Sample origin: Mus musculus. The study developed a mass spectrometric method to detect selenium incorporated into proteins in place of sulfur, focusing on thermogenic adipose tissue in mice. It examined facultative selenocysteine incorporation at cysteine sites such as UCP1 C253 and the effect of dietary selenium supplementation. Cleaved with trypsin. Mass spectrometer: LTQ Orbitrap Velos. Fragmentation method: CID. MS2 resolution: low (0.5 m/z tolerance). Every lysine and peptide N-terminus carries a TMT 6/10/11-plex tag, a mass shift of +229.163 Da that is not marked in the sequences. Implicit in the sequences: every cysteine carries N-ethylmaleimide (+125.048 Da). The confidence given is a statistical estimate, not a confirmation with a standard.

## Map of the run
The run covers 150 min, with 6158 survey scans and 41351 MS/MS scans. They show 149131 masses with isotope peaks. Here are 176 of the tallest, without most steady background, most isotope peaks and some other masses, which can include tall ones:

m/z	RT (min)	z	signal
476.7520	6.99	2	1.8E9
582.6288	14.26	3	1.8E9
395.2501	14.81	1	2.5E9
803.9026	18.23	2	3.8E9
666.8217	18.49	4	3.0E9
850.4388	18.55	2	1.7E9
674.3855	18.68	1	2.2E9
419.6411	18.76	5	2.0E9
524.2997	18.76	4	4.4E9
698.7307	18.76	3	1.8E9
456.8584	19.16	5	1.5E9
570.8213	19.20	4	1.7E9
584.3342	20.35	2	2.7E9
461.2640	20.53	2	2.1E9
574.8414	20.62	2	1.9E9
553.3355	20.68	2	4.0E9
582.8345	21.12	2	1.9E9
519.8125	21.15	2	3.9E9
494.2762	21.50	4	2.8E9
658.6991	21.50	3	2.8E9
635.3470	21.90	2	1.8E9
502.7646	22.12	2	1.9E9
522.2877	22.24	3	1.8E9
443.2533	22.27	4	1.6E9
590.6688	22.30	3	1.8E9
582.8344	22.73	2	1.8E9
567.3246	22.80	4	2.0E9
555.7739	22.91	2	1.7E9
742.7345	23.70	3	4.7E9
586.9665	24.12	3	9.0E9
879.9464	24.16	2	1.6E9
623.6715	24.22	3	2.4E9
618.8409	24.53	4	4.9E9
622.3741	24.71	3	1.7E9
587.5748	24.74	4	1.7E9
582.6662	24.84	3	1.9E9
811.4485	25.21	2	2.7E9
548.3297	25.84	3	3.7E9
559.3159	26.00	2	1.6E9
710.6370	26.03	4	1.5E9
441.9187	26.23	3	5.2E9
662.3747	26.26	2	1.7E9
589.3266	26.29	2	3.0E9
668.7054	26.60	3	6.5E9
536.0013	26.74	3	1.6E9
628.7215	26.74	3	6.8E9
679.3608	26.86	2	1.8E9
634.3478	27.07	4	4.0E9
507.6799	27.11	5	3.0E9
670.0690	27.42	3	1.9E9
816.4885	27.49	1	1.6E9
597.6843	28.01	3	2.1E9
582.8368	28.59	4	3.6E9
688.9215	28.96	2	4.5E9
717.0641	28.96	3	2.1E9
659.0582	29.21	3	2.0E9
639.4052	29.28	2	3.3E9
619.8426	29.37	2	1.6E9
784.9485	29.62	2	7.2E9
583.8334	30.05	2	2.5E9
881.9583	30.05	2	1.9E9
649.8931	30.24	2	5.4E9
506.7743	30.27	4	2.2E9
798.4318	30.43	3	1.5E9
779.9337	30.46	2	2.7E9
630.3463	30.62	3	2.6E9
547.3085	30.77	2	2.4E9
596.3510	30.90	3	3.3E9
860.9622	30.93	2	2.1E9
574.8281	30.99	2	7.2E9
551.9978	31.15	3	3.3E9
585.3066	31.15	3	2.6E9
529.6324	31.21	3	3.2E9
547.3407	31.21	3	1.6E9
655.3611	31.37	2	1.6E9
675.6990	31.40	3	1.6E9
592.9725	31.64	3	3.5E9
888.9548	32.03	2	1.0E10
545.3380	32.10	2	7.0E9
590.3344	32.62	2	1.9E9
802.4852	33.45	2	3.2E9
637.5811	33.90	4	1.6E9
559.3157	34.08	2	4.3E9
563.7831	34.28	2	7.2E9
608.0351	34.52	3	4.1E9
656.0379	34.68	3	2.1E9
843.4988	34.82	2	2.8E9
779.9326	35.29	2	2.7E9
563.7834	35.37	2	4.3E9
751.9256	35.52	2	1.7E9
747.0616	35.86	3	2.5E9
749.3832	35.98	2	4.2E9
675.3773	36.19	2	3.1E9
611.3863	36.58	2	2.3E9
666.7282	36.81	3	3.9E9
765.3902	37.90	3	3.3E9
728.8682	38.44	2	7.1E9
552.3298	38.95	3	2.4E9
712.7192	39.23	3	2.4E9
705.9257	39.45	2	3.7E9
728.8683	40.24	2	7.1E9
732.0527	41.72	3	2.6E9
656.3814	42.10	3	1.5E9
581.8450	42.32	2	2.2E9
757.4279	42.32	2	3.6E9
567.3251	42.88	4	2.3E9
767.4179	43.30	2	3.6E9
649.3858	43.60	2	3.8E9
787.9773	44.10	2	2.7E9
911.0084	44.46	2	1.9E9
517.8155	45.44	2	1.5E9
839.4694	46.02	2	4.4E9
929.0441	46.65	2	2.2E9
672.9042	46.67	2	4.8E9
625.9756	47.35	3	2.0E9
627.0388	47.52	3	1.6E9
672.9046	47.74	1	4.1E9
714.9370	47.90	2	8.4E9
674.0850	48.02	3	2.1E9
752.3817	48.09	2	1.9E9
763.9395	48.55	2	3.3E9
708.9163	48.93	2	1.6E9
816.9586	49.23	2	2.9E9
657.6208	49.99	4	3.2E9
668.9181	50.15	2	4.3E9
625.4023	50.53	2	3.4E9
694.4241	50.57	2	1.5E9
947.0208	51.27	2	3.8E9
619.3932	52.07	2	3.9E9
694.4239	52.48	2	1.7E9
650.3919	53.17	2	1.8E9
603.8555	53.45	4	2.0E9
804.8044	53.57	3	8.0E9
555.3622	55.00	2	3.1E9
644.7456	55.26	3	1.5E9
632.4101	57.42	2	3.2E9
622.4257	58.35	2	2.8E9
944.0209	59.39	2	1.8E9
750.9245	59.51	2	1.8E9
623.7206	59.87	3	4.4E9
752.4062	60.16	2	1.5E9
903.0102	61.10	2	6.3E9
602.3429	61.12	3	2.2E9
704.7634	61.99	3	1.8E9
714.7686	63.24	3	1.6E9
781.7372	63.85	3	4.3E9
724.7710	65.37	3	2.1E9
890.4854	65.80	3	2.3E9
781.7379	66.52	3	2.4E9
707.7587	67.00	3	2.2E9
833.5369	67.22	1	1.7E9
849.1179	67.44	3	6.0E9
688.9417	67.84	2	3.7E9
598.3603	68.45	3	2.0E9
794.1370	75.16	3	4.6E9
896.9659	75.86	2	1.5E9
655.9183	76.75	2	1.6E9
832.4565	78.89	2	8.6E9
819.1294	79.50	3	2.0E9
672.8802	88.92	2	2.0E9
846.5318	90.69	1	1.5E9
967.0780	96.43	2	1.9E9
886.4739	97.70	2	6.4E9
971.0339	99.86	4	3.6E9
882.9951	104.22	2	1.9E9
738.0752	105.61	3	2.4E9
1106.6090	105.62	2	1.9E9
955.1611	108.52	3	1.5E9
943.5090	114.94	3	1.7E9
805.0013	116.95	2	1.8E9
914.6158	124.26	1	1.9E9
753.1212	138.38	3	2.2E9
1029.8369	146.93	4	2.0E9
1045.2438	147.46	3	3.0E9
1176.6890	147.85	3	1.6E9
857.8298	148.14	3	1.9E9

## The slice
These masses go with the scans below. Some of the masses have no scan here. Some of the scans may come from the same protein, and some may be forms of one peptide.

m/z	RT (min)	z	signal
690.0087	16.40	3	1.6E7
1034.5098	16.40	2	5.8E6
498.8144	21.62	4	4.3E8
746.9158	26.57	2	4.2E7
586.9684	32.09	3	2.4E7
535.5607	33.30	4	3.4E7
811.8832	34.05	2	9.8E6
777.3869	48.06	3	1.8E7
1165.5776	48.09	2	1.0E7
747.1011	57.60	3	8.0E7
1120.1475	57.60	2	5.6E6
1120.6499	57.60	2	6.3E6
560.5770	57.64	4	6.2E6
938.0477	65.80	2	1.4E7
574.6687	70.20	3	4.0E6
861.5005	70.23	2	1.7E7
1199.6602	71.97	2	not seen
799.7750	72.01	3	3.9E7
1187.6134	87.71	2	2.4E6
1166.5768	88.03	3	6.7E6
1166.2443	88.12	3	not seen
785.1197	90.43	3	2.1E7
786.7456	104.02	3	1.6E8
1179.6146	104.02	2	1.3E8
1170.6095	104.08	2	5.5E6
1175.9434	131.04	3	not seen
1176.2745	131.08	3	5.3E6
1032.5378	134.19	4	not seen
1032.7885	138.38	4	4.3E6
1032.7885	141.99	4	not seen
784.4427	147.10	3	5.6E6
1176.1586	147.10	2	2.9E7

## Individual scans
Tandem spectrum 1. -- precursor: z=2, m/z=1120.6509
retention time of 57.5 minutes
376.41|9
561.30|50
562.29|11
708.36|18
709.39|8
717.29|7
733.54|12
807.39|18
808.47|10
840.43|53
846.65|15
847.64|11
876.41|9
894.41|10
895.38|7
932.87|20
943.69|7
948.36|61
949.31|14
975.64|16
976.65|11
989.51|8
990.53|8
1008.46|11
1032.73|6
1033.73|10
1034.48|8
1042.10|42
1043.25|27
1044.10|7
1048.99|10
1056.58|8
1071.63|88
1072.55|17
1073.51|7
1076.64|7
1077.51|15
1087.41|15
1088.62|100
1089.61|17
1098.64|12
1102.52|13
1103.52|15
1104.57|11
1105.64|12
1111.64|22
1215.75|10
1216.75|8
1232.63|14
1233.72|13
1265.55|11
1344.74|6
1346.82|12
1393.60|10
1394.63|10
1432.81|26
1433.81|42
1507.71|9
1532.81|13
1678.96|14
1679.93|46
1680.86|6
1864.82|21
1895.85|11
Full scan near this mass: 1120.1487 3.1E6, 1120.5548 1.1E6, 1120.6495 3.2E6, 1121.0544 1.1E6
Proposed peptides: {"DTDFVSLQ[Deamidated]EELKK": "probable, 90%"}
From: Sarcolemmal membrane-associated protein (Slmap, Q3URD3)
Annotated peaks:
  376.41 y1
  561.30 b3
  562.29 b3 isotope
  708.36 b4
  709.39 b4 isotope
  717.29 y8++
  733.54 y2
  807.39 b5
  808.47 b5 isotope
  840.43 y10++
  846.65 y3
  876.41 b6-H2O
  894.41 b6
  895.38 b6 isotope
  948.36 y12++
  975.64 y4
  976.65 y4 isotope
  989.51 b7-H2O
  1111.64 precursor-H2O++
  1215.75 y6-H2O
  1233.72 y6
  1265.55 b9
  1346.82 y7
  1394.63 b10
  1433.81 y8
  1507.71 b11
  1532.81 y9
  1679.93 y10
  1680.86 y10 isotope

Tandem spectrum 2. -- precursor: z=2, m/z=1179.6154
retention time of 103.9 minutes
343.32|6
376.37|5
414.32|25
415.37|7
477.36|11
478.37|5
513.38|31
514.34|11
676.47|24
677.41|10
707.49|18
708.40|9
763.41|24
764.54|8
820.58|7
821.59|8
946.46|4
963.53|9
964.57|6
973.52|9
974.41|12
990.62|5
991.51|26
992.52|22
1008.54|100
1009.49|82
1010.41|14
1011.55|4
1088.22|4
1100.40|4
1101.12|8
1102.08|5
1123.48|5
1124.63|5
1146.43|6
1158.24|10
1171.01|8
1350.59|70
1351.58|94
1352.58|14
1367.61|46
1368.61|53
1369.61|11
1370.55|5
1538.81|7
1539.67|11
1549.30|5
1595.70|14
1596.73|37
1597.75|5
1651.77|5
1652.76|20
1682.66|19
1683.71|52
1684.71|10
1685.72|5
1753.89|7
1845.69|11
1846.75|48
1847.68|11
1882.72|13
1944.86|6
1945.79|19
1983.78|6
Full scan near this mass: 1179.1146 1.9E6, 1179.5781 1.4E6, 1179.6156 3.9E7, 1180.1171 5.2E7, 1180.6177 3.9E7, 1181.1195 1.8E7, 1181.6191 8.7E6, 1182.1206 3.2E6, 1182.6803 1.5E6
Proposed peptides: {"IAVYSCPFDGMITETK": "secure, 99%"}
From: T-complex protein 1 subunit theta (Cct8, P42932)
Annotated peaks:
  343.32 b1
  376.37 y1
  414.32 b2
  415.37 b2 isotope
  477.36 y2
  478.37 y2 isotope
  513.38 b3
  514.34 b3 isotope
  676.47 b4
  677.41 b4 isotope
  707.49 y4
  708.40 y4 isotope
  763.41 b5
  764.54 b5 isotope
  820.58 y5
  963.53 a6
  973.52 b6-H2O
  990.62 y7-H2O
  991.51 b6
  1008.54 y7
  1123.48 y8
  1124.63 y8 isotope
  1350.59 b9
  1367.61 y10
  1538.81 b11
  1595.70 y11
  1651.77 b12
  1682.66 y12
  1845.69 y13
  1944.86 y14

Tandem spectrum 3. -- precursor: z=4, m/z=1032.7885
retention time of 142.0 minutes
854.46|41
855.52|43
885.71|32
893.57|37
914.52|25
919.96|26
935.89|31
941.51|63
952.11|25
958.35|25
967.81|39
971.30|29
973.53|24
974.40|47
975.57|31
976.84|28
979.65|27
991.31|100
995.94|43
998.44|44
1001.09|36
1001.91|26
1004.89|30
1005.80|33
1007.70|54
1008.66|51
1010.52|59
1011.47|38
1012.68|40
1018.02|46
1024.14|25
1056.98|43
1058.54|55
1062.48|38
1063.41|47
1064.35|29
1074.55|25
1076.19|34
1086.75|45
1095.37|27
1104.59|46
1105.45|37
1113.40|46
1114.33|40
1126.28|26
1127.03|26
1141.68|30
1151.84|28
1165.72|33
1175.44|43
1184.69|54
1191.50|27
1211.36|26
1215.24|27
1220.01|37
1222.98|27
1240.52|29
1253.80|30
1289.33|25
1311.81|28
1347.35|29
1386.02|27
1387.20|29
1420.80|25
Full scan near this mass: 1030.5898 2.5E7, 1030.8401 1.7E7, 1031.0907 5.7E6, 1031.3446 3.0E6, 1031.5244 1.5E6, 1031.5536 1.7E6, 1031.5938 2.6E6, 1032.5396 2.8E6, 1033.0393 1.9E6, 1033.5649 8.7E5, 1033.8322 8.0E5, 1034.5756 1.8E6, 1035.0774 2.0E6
Proposed peptides: {"ALTQVLSQANTGGVQSTLLLNNEGSLLAYSGYGDTDAR selected as M+1": "favoured, 75%", "ALTQVLSQAN[Deamidated]TGGVQSTLLLNNEGSLLAYSGYGDTDAR": "outside chance, 5%", "something unlisted": "outside chance, 20%"}
The 1 Da shift has two readings: isotope or deamidation.
From: Ragulator complex protein LAMTOR2 (Lamtor2, Q9JHS3), if the peptide is right
Annotated peaks for the leading candidate:
  854.46 y8
  941.51 y9
  952.11 y18++
  1056.98 b19++
  1104.59 y10
  1105.45 y10 isotope
  1113.40 b20++
  1141.68 b9
  1175.44 y11

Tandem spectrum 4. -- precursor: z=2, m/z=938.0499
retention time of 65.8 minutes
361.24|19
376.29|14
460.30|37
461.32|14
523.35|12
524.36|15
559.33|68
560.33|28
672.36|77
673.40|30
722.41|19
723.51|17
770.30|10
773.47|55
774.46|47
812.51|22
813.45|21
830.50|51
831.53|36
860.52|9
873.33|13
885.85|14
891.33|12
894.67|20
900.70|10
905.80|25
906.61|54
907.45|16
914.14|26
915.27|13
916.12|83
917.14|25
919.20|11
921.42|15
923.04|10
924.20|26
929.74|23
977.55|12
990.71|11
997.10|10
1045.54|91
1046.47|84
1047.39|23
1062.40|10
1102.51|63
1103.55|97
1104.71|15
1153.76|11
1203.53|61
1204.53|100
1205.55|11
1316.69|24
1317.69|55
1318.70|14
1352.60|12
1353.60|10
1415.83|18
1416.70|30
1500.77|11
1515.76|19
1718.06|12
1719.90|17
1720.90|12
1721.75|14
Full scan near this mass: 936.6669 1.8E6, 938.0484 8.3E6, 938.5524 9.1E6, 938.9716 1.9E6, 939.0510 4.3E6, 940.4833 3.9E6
Proposed peptides: {"MVVITGPPEAQFK": "secure, 99%"}
From: Insulin-like growth factor 2 mRNA-binding protein 1 (Igf2bp1, O88477)
Annotated peaks:
  361.24 b1
  376.29 y1
  460.30 b2
  461.32 b2 isotope
  523.35 y2
  559.33 b3
  560.33 b3 isotope
  672.36 b4
  673.40 b4 isotope
  722.41 y4
  773.47 b5
  812.51 b6-H2O
  830.50 b6
  1045.54 y7
  1102.51 y8
  1203.53 y9
  1316.69 y10
  1352.60 b11
  1353.60 b11 isotope
  1415.83 y11

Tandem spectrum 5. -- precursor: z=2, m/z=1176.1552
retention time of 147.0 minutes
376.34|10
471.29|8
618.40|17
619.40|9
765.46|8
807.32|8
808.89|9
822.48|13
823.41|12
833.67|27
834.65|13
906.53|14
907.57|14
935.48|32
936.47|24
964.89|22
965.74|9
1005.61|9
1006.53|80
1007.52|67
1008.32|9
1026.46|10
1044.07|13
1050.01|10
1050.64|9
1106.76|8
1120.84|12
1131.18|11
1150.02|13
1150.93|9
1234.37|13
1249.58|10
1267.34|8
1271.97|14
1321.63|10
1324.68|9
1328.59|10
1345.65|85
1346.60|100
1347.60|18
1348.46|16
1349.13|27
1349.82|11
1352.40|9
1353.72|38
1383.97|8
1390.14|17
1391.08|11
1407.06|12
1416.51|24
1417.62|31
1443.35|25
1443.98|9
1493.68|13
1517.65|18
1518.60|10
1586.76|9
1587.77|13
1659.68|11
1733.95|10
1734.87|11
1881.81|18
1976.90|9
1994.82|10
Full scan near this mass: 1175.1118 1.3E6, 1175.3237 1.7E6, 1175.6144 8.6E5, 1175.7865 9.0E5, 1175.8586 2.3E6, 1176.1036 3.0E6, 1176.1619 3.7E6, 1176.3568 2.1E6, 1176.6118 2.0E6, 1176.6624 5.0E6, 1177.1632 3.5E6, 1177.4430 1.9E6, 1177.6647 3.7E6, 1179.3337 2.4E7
Proposed peptides: {"QIFFGLAPGWVVNMADK": "secure, 99%"}
From: Large ribosomal subunit protein uL15m (Mrpl15, Q9CPR5)
Annotated peaks:
  376.34 y1
  471.29 b2
  618.40 b3
  619.40 b3 isotope
  765.46 b4
  807.32 y5
  822.48 b5
  906.53 y6
  935.48 b6
  936.47 b6 isotope
  1005.61 y7
  1006.53 b7
  1328.59 b10-H2O or y10-NH3
  1345.65 y10
  1346.60 b10
  1347.60 b10 isotope
  1416.51 y11
  1586.76 y13
  1733.95 y14
  1734.87 y14 isotope
  1976.90 y16-NH3

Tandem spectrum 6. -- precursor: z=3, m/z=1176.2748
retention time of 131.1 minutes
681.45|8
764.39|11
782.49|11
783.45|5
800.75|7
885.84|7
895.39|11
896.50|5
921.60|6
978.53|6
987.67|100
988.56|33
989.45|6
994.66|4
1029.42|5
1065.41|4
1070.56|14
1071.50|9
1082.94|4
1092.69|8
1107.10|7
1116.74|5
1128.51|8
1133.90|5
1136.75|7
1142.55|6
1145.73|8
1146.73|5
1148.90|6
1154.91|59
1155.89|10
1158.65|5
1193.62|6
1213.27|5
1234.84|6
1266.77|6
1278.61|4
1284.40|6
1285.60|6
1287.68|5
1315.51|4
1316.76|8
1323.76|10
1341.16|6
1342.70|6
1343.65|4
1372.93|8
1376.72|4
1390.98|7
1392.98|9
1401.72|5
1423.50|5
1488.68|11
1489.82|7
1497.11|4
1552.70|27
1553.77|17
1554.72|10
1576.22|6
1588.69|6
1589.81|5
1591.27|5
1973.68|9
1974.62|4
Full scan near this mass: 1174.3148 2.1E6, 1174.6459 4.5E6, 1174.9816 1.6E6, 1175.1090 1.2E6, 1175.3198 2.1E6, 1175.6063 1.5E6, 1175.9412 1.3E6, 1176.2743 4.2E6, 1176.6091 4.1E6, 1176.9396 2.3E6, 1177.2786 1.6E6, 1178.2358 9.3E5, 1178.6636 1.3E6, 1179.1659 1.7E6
Proposed peptides: {"ERWEN[Deamidated]PLMGWASTADPLSNM[Oxidation]VLTFSAK": "uncertain, 40%", "ERWENPLMGWASTADPLSNM[Oxidation]VLTFSAK selected as M+1": "outside chance, 25%", "ERWENPLMGWASTADPLSN[Deamidated]M[Oxidation]VLTFSAK": "outside chance, 20%"}
The 1 Da shift has two readings: isotope or deamidation.
From: NADH dehydrogenase [ubiquinone] iron-sulfur protein 4, mitochondrial (Ndufs4, Q9CXZ1)
Annotated peaks for the leading candidate:
  681.45 y4
  764.39 y5-H2O
  782.49 y5
  783.45 y5 isotope
  895.39 y6 or b13++
  987.67 b15++
  994.66 y7
  1092.69 y18++
  1136.75 b18++
  1193.62 b19++
  1316.76 b21++
  1342.70 y10
  1372.93 b22++
  1488.68 b24-H2O++ or b24-NH3++
  1552.70 y12
  1553.77 y12 isotope

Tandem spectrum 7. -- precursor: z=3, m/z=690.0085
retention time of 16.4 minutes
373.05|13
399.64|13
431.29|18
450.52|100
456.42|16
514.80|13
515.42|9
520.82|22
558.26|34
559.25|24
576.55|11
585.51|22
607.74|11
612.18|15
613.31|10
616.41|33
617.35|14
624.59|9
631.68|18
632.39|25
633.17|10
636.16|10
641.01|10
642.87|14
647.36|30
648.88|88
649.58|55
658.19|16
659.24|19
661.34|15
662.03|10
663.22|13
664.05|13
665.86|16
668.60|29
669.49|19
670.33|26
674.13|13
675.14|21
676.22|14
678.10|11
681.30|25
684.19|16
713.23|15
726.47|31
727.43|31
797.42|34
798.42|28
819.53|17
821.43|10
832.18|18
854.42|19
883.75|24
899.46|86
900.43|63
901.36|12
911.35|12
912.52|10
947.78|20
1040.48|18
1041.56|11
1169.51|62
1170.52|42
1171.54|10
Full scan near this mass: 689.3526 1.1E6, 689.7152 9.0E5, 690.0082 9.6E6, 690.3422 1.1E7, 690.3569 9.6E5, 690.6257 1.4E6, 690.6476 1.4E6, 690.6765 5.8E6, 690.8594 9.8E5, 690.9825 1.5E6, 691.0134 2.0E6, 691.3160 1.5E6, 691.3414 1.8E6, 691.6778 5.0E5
Proposed peptides: {"QEAPAAGGEEPWGQQQR": "secure, 99%"}
From: Protein HEXIM1 (Hexim1, Q8R409)
Annotated peaks:
  431.29 y3
  456.42 b8++
  514.80 y8++
  520.82 b9++
  558.26 b3
  559.25 y4
  585.51 b10++
  607.74 y10++
  616.41 y5
  617.35 y5 isotope
  684.19 precursor-H2O+++
  726.47 b5
  797.42 b6
  819.53 b14++
  854.42 b7
  899.46 y7
  900.43 y7 isotope
  1040.48 b9
  1041.56 b9 isotope
  1169.51 b10
  1170.52 b10 isotope

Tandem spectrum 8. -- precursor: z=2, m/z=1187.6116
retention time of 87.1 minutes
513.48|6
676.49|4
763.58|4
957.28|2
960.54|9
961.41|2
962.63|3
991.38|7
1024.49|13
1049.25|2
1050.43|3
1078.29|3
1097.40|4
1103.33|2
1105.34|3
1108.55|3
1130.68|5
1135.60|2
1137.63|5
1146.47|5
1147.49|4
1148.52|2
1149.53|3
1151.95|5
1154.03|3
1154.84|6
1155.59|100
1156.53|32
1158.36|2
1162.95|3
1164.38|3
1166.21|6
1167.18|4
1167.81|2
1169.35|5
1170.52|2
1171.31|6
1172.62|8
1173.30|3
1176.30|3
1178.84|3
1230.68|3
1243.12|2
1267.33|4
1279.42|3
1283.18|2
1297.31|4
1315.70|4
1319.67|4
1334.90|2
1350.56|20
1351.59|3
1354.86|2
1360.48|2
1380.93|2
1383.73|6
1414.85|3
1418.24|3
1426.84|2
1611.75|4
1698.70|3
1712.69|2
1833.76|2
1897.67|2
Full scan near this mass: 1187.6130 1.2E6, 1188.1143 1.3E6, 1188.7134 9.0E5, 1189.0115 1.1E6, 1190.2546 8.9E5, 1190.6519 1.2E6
Against scan 2, this peptide measures about 15.99 Da heavier. The peaks in common include that scan's b3, b4, b5, b6 and b9. Shifted by that mass: that scan's y7 to 1024.49, y10 to 1383.73, y11 to 1611.75, y12 to 1698.70.
Proposed peptides: {"IAVYSCPFDGM[Oxidation]ITETK": "probable, 90%"}
From: T-complex protein 1 subunit theta (Cct8, P42932)
Annotated peaks:
  513.48 b3
  676.49 b4
  763.58 b5
  991.38 b6
  1024.49 y7
  1350.56 b9
  1351.59 b9 isotope
  1383.73 y10
  1611.75 y11
  1698.70 y12

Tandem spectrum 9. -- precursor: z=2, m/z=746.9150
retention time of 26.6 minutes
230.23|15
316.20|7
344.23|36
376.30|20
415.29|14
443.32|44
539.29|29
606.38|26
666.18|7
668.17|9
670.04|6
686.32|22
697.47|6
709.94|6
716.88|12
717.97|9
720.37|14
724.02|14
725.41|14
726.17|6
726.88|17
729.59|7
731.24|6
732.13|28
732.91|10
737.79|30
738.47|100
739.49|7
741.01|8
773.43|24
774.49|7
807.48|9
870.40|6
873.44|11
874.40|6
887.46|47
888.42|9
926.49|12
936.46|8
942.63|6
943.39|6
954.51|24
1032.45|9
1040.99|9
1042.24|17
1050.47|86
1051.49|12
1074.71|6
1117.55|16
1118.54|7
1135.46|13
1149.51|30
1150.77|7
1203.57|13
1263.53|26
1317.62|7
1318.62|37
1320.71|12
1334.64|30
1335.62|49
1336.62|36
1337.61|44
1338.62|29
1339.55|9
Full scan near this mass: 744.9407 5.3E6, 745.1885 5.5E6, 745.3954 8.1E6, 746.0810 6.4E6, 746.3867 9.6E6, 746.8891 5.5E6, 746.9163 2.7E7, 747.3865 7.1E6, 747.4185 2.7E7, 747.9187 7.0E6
Proposed peptides: {"NVYNSFYK": "secure, 99%"}
From: Sorting nexin-8 (Snx8, Q8CFD4)
Annotated peaks:
  316.20 a1
  344.23 b1
  376.30 y1
  415.29 a2
  443.32 b2
  539.29 y2
  606.38 b3
  686.32 y3
  720.37 b4
  737.79 precursor-H2O++
  773.43 y4
  774.49 y4 isotope
  807.48 b5
  870.40 y5-NH3
  887.46 y5
  888.42 y5 isotope
  926.49 a6
  936.46 b6-H2O
  954.51 b6
  1032.45 y6-H2O
  1050.47 y6
  1051.49 y6 isotope
  1117.55 b7
  1118.54 b7 isotope
  1149.51 y7

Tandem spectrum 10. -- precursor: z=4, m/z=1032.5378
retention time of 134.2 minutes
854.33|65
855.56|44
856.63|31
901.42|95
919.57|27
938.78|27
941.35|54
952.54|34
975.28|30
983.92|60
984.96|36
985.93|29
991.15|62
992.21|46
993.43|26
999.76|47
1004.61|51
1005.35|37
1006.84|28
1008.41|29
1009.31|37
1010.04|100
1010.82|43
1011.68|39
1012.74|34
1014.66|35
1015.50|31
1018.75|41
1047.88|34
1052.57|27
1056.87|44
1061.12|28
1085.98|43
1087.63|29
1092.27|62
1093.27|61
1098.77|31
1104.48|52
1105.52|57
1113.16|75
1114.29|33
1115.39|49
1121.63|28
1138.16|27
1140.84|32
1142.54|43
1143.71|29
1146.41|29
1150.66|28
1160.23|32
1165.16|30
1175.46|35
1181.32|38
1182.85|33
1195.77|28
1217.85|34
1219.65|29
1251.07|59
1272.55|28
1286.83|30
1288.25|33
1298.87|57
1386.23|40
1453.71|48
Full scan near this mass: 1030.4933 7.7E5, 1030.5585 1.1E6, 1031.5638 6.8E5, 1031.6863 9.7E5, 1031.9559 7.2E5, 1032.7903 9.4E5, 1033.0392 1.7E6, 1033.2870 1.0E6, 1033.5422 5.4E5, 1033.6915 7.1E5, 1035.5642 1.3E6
Proposed peptides: {"ALTQVLSQANTGGVQSTLLLNNEGSLLAYSGYGDTDAR": "uncertain, 60%", "something unlisted": "uncertain, 40%"}
From: Ragulator complex protein LAMTOR2 (Lamtor2, Q9JHS3), if the peptide is right
Annotated peaks:
  854.33 y8
  941.35 y9
  1008.41 y19++
  1052.57 b8-H2O
  1056.87 b19++
  1104.48 y10
  1113.16 b20++
  1121.63 y21++
  1175.46 y11
  1386.23 y27++

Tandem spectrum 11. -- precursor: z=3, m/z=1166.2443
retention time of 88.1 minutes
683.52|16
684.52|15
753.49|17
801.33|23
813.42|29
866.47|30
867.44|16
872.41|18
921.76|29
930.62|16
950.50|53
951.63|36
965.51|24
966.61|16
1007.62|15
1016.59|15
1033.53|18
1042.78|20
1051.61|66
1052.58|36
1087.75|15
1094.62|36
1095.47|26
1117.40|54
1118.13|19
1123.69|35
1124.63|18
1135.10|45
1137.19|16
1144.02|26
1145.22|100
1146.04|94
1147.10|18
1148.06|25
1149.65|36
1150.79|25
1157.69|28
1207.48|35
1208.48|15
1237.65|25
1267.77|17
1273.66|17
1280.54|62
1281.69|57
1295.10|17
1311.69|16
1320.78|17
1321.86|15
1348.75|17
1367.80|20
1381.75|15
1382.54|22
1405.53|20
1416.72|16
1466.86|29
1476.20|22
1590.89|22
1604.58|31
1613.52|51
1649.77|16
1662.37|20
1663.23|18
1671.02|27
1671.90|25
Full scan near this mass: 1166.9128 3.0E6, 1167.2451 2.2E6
Proposed peptides: {"STEESLSEDAFTESELSPIREELLSSEPR": "probable, 90%"}
From: Oxidation resistance protein 1 (Oxr1, Q4KMM3)
Annotated peaks:
  801.33 y7
  813.42 y14++
  921.76 y16++
  930.62 y8
  1207.48 b9
  1208.48 b9 isotope
  1267.77 y22++
  1348.75 b22++
  1367.80 y24++
  1405.53 b23++
  1476.20 y26++
  1590.89 y28++
  1613.52 b27++

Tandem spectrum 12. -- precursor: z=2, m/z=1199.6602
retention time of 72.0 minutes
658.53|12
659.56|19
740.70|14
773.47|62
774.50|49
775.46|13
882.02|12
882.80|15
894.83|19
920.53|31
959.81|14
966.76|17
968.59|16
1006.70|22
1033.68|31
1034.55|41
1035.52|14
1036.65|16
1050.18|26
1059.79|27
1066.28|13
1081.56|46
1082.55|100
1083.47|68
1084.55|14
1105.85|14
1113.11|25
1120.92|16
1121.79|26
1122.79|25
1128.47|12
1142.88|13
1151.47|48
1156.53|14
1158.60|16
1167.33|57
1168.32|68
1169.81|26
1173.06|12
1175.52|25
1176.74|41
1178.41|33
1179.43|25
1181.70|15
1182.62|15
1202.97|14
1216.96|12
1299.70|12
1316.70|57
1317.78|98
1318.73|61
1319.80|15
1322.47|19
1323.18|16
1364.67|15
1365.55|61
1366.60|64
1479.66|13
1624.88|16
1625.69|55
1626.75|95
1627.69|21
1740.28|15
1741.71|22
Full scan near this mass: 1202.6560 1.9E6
Proposed peptides: {"AKDFLPADIQTQFAMSR selected as M+1": "probable, 85%", "something unlisted": "outside chance, 15%"}
From: Sorting nexin-8 (Snx8, Q8CFD4)
Annotated peaks:
  658.53 b2
  773.47 b3
  920.53 b4
  968.59 y8
  1033.68 b5
  1081.56 y9
  1299.70 b8-NH3
  1316.70 b8
  1364.67 y12
  1624.88 y14

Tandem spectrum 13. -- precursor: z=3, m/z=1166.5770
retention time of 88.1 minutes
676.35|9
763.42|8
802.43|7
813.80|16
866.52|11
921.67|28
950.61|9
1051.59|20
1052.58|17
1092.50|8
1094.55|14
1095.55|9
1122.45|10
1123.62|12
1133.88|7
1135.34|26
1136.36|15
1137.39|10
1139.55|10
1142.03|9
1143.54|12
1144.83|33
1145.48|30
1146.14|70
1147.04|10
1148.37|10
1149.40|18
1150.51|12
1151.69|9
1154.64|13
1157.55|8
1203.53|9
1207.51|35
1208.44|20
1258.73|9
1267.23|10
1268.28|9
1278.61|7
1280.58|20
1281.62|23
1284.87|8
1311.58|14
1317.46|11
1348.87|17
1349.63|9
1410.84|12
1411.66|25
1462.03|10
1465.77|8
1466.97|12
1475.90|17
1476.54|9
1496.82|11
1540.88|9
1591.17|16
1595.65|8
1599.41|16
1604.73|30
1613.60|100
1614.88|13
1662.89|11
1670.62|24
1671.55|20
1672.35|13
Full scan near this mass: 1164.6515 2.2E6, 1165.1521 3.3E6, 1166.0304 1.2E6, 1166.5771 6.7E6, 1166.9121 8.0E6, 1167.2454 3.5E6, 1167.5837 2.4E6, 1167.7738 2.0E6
Proposed peptides: unidentified

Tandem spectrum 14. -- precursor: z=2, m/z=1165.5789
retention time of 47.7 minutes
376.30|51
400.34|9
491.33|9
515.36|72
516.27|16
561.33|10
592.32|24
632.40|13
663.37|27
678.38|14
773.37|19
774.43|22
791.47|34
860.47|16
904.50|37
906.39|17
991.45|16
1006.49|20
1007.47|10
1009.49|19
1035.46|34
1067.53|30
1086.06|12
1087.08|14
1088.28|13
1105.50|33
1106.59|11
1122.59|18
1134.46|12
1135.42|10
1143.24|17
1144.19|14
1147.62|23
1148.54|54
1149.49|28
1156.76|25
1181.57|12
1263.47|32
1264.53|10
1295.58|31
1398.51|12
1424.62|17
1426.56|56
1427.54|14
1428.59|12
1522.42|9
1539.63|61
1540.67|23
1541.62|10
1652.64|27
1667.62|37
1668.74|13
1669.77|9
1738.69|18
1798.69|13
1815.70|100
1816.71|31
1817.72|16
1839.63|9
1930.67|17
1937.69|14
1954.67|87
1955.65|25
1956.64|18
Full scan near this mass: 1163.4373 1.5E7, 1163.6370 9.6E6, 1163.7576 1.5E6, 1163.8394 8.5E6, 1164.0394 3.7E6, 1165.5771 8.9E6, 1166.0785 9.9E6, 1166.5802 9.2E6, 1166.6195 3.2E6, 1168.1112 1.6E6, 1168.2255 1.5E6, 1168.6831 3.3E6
Proposed peptides: {"VADYCENNYIQATDK": "secure, 99%"}
From: Abl interactor 1 (Abi1, Q8CBW3)
Annotated peaks:
  376.30 y1
  400.34 b2
  491.33 y2
  515.36 b3
  516.27 b3 isotope
  592.32 y3
  663.37 y4
  678.38 b4
  773.37 y5-H2O
  774.43 y5-NH3
  791.47 y5
  904.50 y6
  906.39 b5
  1035.46 b6
  1067.53 y7
  1149.49 b7
  1156.76 precursor-H2O++
  1181.57 y8
  1263.47 b8
  1264.53 b8 isotope
  1295.58 y9
  1424.62 y10
  1426.56 b9
  1427.54 b9 isotope
  1539.63 b10
  1540.67 b10 isotope
  1652.64 y11
  1667.62 b11
  1668.74 b11 isotope
  1738.69 b12
  1798.69 y12-NH3
  1815.70 y12
  1816.71 y12 isotope
  1930.67 y13
  1937.69 b14-NH3
  1954.67 b14
  1955.65 b14 isotope

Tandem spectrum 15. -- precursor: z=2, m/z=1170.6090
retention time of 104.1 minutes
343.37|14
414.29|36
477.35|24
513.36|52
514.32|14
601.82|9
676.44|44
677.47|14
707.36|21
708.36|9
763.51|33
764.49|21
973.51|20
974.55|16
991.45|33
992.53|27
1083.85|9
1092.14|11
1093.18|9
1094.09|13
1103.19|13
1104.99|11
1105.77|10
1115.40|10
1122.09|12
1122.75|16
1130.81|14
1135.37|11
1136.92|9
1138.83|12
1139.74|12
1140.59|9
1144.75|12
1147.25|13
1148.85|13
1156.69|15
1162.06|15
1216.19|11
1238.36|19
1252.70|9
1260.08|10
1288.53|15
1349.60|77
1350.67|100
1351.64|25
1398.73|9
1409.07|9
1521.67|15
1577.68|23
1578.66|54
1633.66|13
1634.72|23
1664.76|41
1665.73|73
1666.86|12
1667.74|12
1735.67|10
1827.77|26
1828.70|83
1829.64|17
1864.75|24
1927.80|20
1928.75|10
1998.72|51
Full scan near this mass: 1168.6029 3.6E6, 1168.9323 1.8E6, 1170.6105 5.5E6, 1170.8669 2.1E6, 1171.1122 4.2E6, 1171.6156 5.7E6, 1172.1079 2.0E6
Proposed peptides: {"IAVYSCPFD[Dehydrated]GMITETK": "outside chance, 20%", "IAVYSCPFDGMITE[Dehydrated]TK": "outside chance, 5%", "something unlisted": "favoured, 75%"}
The site of the modification is ambiguous.
From: T-complex protein 1 subunit theta (Cct8, P42932), if the peptide is right
Annotated peaks for the leading candidate:
  343.37 b1
  414.29 b2
  477.35 y2
  513.36 b3
  514.32 b3 isotope
  676.44 b4
  677.47 b4 isotope
  707.36 y4
  708.36 y4 isotope
  763.51 b5
  973.51 b6-H2O
  991.45 b6
  1252.70 y9
  1349.60 y10
  1577.68 y11
  1633.66 b12
  1664.76 y12
  1827.77 y13

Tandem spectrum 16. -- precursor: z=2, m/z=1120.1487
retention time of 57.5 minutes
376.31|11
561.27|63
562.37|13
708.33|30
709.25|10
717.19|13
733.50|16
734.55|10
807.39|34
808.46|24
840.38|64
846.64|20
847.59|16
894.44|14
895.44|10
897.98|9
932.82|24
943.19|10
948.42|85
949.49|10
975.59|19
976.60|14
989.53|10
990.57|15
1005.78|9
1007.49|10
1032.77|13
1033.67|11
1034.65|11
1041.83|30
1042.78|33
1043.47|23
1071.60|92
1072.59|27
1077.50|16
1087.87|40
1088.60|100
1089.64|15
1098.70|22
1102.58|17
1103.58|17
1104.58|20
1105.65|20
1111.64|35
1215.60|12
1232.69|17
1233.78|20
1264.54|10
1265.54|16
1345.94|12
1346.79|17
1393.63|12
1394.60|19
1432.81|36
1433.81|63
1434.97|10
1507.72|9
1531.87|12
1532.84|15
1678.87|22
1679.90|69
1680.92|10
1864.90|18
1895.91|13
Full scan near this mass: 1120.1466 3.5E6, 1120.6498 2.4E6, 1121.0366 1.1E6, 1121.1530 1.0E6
Relative to scan 1, the neutral mass is about 1.00 Da lighter. Recurring here: scan 1's b6, y1, y2, y3, y4, y8++, y10++ and y12++.
Proposed peptides: {"DTDFVSLQEELKK": "secure, 99%"}
From: Sarcolemmal membrane-associated protein (Slmap, Q3URD3)
Annotated peaks:
  376.31 y1
  561.27 b3
  562.37 b3 isotope
  708.33 b4
  709.25 b4 isotope
  717.19 y8++
  733.50 y2
  807.39 b5
  840.38 y10++
  846.64 y3
  894.44 b6
  895.44 b6 isotope
  897.98 y11++
  948.42 y12++
  975.59 y4
  976.60 y4 isotope
  989.53 b7-H2O
  1007.49 b7
  1104.58 y5
  1232.69 y6
  1264.54 b9
  1345.94 y7
  1393.63 b10
  1432.81 y8
  1531.87 y9
  1532.84 y9 isotope
  1678.87 y10

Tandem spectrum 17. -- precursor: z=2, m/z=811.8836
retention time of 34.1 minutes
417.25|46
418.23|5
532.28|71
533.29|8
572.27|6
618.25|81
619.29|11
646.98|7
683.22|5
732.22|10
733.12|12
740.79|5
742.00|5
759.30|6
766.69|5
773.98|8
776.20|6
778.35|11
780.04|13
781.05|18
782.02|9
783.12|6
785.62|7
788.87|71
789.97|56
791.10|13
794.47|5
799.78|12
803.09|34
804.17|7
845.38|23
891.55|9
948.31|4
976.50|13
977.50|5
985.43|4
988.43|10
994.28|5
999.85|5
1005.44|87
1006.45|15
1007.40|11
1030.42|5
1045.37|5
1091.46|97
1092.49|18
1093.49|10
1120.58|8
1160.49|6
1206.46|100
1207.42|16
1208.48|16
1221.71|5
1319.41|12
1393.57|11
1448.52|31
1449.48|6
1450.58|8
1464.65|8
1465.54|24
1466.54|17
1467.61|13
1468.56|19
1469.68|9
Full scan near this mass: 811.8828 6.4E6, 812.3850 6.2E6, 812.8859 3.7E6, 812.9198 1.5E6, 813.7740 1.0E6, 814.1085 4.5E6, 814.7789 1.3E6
Proposed peptides: {"GS[Formyl]TDNLMDDIER": "favoured, 75%", "GST[Formyl]DNLMDDIER": "outside chance, 15%"}
The site of the modification is ambiguous.
From: T-complex protein 1 subunit theta (Cct8, P42932)
Annotated peaks for the leading candidate:
  417.25 y3
  418.23 y3 isotope
  532.28 y4
  533.29 y4 isotope
  618.25 b4
  619.29 b4 isotope
  732.22 b5
  778.35 y6
  803.09 precursor-H2O++
  845.38 b6
  891.55 y7
  976.50 b7
  977.50 b7 isotope
  988.43 y8-NH3
  1005.44 y8
  1006.45 y8 isotope
  1091.46 b8
  1092.49 b8 isotope
  1120.58 y9
  1206.46 b9
  1207.42 b9 isotope
  1448.52 b11
  1449.48 b11 isotope

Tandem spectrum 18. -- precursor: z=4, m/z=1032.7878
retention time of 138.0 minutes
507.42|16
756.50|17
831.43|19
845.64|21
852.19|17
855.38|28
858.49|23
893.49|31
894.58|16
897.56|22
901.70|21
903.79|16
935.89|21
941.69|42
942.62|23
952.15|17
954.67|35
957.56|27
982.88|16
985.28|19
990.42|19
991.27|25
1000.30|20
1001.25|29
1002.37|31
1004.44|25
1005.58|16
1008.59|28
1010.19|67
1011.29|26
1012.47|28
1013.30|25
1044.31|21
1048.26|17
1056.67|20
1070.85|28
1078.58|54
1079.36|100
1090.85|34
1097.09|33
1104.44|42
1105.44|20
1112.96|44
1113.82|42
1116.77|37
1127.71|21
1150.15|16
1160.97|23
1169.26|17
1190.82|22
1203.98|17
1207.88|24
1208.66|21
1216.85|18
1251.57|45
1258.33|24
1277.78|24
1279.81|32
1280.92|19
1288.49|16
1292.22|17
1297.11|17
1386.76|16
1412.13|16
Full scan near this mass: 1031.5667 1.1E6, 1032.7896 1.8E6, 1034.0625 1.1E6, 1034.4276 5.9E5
Proposed peptides: {"ALTQVLSQANTGGVQSTLLLNNEGSLLAYSGYGDTDAR selected as M+1": "favoured, 80%", "something unlisted": "outside chance, 20%"}
From: Ragulator complex protein LAMTOR2 (Lamtor2, Q9JHS3), if the peptide is right
Annotated peaks:
  941.69 y9
  952.15 y18++
  1008.59 y19++
  1070.85 b8
  1104.44 y10
  1105.44 y10 isotope
  1279.81 y24++
  1288.49 y12

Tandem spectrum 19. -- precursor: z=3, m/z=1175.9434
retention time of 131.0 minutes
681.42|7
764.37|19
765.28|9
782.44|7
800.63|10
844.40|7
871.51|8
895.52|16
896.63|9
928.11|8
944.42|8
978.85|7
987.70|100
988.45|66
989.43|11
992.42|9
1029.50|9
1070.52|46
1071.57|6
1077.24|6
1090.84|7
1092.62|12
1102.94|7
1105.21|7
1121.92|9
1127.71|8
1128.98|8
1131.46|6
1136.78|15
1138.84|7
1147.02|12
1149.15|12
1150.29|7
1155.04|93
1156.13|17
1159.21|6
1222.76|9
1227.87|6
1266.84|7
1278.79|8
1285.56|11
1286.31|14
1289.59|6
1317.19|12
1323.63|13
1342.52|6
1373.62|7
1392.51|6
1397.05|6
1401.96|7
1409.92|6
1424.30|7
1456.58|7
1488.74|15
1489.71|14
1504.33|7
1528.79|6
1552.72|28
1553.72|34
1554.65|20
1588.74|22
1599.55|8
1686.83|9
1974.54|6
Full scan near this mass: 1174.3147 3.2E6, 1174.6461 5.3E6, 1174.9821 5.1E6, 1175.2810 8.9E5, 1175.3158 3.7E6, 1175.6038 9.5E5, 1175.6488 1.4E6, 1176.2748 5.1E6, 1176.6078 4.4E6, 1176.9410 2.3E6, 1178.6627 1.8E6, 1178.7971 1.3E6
Proposed peptides: {"ERWENPLMGWASTADPLSNM[Oxidation]VLTFSAK": "secure, 99%"}
From: NADH dehydrogenase [ubiquinone] iron-sulfur protein 4, mitochondrial (Ndufs4, Q9CXZ1)
Annotated peaks:
  681.42 y4
  764.37 y5-H2O
  765.28 y5-H2O isotope
  782.44 y5
  800.63 b11++
  895.52 y6
  896.63 y6 isotope
  944.42 b5
  987.70 b15++
  1092.62 y18++ or b17++
  1266.84 b20++
  1285.56 b8
  1528.79 b10
  1552.72 y12
  1599.55 b11
  1686.83 b12

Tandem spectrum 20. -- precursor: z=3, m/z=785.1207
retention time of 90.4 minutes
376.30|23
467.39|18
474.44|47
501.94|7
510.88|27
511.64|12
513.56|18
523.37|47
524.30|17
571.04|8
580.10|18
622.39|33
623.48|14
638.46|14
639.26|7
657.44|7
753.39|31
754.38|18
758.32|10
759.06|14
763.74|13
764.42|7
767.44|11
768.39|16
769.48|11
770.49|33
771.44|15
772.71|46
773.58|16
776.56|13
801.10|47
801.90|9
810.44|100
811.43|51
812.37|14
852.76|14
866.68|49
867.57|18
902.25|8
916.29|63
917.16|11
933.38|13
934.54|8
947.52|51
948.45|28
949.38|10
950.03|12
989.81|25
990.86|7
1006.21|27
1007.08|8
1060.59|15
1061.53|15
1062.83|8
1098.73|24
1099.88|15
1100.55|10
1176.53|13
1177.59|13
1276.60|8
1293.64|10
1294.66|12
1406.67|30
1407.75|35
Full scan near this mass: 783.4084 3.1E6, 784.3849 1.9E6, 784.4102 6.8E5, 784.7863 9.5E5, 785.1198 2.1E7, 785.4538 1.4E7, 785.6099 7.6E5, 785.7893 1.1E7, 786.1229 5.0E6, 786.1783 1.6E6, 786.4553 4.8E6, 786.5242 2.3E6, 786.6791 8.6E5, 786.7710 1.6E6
Proposed peptides: {"ILGSGIYSSSVLHGMVFK": "secure, 99%"}
From: T-complex protein 1 subunit theta (Cct8, P42932)
Annotated peaks:
  376.30 y1
  474.44 y11+++ or y6++
  523.37 y2
  524.30 y2 isotope
  622.39 y3
  623.48 y3 isotope
  638.46 b11-H2O++
  657.44 b5
  753.39 y4
  754.38 y4 isotope
  770.49 b6
  771.44 b6 isotope
  772.71 b13++
  801.10 b14++
  810.44 y5
  811.43 y5 isotope
  866.68 b15++
  916.29 b16++
  947.52 y6
  948.45 y6 isotope
  989.81 b17++
  1006.21 y17++
  1060.59 y7
  1293.64 b11
  1406.67 b12

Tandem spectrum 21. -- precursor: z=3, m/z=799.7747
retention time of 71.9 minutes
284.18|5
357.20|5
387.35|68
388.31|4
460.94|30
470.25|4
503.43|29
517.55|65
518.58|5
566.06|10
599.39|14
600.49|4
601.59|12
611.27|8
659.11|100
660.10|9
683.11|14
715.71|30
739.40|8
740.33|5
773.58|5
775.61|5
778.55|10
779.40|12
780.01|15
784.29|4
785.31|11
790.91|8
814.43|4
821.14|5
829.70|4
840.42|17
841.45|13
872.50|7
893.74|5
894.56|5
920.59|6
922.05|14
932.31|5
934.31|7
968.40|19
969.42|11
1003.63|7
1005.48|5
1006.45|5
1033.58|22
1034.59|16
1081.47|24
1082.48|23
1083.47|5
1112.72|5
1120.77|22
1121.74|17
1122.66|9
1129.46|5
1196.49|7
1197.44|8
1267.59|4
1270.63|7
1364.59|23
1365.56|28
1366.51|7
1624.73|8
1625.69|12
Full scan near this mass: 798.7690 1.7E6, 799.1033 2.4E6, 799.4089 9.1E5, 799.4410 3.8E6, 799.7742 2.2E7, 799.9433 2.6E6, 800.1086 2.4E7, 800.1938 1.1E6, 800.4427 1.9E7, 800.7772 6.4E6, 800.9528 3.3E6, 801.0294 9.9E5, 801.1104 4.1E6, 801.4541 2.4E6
Proposed peptides: {"AKDFLPADIQTQFAMSR": "secure, 99%"}
From: Sorting nexin-8 (Snx8, Q8CFD4)
Annotated peaks:
  387.35 b3++
  460.94 b4++
  517.55 b5++
  566.06 b6++
  601.59 b7++
  611.27 y5
  659.11 b8++
  683.11 y12++
  715.71 b9++
  739.40 y6 or y13++
  773.58 b3
  779.40 b10++
  840.42 y7
  920.59 b4
  968.40 y8
  969.42 y8 isotope
  1033.58 b5
  1034.59 b5 isotope
  1081.47 y9
  1112.72 b6-H2O
  1196.49 y10
  1267.59 y11
  1364.59 y12
  1624.73 y14

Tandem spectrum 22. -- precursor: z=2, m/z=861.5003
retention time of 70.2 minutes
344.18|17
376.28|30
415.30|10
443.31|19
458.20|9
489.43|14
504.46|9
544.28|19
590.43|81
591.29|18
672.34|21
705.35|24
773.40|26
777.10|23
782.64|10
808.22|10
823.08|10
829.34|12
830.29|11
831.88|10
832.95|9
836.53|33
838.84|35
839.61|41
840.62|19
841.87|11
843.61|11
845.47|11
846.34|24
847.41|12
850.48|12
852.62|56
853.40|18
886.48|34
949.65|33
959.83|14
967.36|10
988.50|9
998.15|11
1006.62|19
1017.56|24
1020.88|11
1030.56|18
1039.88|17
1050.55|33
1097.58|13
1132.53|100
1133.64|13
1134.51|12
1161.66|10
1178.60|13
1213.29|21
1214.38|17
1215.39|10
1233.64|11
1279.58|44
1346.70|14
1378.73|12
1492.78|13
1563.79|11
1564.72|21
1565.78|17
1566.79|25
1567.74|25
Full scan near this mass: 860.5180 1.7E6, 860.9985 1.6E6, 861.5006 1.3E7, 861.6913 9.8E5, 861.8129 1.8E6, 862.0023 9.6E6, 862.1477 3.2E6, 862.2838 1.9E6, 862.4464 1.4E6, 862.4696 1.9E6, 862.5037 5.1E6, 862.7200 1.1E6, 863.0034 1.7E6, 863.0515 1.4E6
Proposed peptides: {"NVTQTLMDTLK": "secure, 99%"}
From: Rab3 GTPase-activating protein non-catalytic subunit (Rab3gap2, Q8BMG7)
Annotated peaks:
  344.18 b1
  376.28 y1
  415.30 a2
  443.31 b2
  489.43 y2
  544.28 b3
  590.43 y3
  591.29 y3 isotope
  672.34 b4
  705.35 y4
  773.40 b5
  836.53 y5
  852.62 precursor-H2O++
  886.48 b6
  949.65 y6
  1017.56 b7
  1050.55 y7
  1132.53 b8
  1133.64 b8 isotope
  1178.60 y8
  1233.64 b9
  1279.58 y9
  1346.70 b10
  1378.73 y10

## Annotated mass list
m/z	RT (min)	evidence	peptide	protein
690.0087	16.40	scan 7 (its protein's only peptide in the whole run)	QEAPAAGGEEPWGQQQR	Hexim1 (rests on one peptide)
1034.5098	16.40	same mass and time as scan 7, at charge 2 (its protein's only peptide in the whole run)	QEAPAAGGEEPWGQQQR	Hexim1 (rests on one peptide)
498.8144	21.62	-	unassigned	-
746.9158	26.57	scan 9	NVYNSFYK	Snx8
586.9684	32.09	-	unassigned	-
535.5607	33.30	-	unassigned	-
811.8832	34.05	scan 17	GS[Formyl]TDNLMDDIER (site uncertain)	Cct8
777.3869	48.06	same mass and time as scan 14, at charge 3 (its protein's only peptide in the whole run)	VADYCENNYIQATDK	Abi1 (rests on one peptide)
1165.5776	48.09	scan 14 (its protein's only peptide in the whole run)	VADYCENNYIQATDK	Abi1 (rests on one peptide)
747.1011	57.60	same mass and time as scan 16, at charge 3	DTDFVSLQEELKK	Slmap
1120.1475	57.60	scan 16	DTDFVSLQEELKK	Slmap
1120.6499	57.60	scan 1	DTDFVSLQ[Deamidated]EELKK	Slmap
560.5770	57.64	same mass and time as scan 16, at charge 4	DTDFVSLQEELKK	Slmap
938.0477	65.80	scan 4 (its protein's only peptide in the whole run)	MVVITGPPEAQFK	Igf2bp1 (rests on one peptide)
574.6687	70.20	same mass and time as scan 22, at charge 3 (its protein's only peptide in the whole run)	NVTQTLMDTLK	Rab3gap2 (rests on one peptide)
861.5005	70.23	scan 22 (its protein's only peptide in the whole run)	NVTQTLMDTLK	Rab3gap2 (rests on one peptide)
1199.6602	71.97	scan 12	AKDFLPADIQTQFAMSR selected as M+1	Snx8
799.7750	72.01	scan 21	AKDFLPADIQTQFAMSR	Snx8
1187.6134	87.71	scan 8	IAVYSCPFDGM[Oxidation]ITETK	Cct8
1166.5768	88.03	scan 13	unassigned	-
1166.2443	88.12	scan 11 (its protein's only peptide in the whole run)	STEESLSEDAFTESELSPIREELLSSEPR	Oxr1 (rests on one peptide)
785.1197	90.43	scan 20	ILGSGIYSSSVLHGMVFK	Cct8
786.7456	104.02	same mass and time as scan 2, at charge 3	IAVYSCPFDGMITETK	Cct8
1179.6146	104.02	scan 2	IAVYSCPFDGMITETK	Cct8
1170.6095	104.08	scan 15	IAVYSCPFD[Dehydrated]GMITETK (only a guess)	Cct8, if the peptide is right
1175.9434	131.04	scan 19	ERWENPLMGWASTADPLSNM[Oxidation]VLTFSAK	Ndufs4
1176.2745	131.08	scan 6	ERWEN[Deamidated]PLMGWASTADPLSNM[Oxidation]VLTFSAK (uncertain)	Ndufs4
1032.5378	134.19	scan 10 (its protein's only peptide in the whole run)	ALTQVLSQANTGGVQSTLLLNNEGSLLAYSGYGDTDAR (uncertain)	Lamtor2, if the peptide is right (rests on one peptide)
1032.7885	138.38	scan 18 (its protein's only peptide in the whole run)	ALTQVLSQANTGGVQSTLLLNNEGSLLAYSGYGDTDAR selected as M+1 (uncertain)	Lamtor2, if the peptide is right (rests on one peptide)
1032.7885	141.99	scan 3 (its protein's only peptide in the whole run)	ALTQVLSQANTGGVQSTLLLNNEGSLLAYSGYGDTDAR selected as M+1 (uncertain)	Lamtor2, if the peptide is right (rests on one peptide)
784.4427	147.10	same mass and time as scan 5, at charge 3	QIFFGLAPGWVVNMADK	Mrpl15
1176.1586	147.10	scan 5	QIFFGLAPGWVVNMADK	Mrpl15

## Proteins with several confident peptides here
- Scans 2, 8, 17 and 20: 3 peptides of T-complex protein 1 subunit theta (Cct8, P42932). These scans cover residues 207-224, 239-254 and 379-390 of its 548 residues. Scan 15 may belong here too.
- Scans 9, 12 and 21: 2 peptides of Sorting nexin-8 (Snx8, Q8CFD4). These scans cover residues 201-217 and 222-229 of its 459 residues.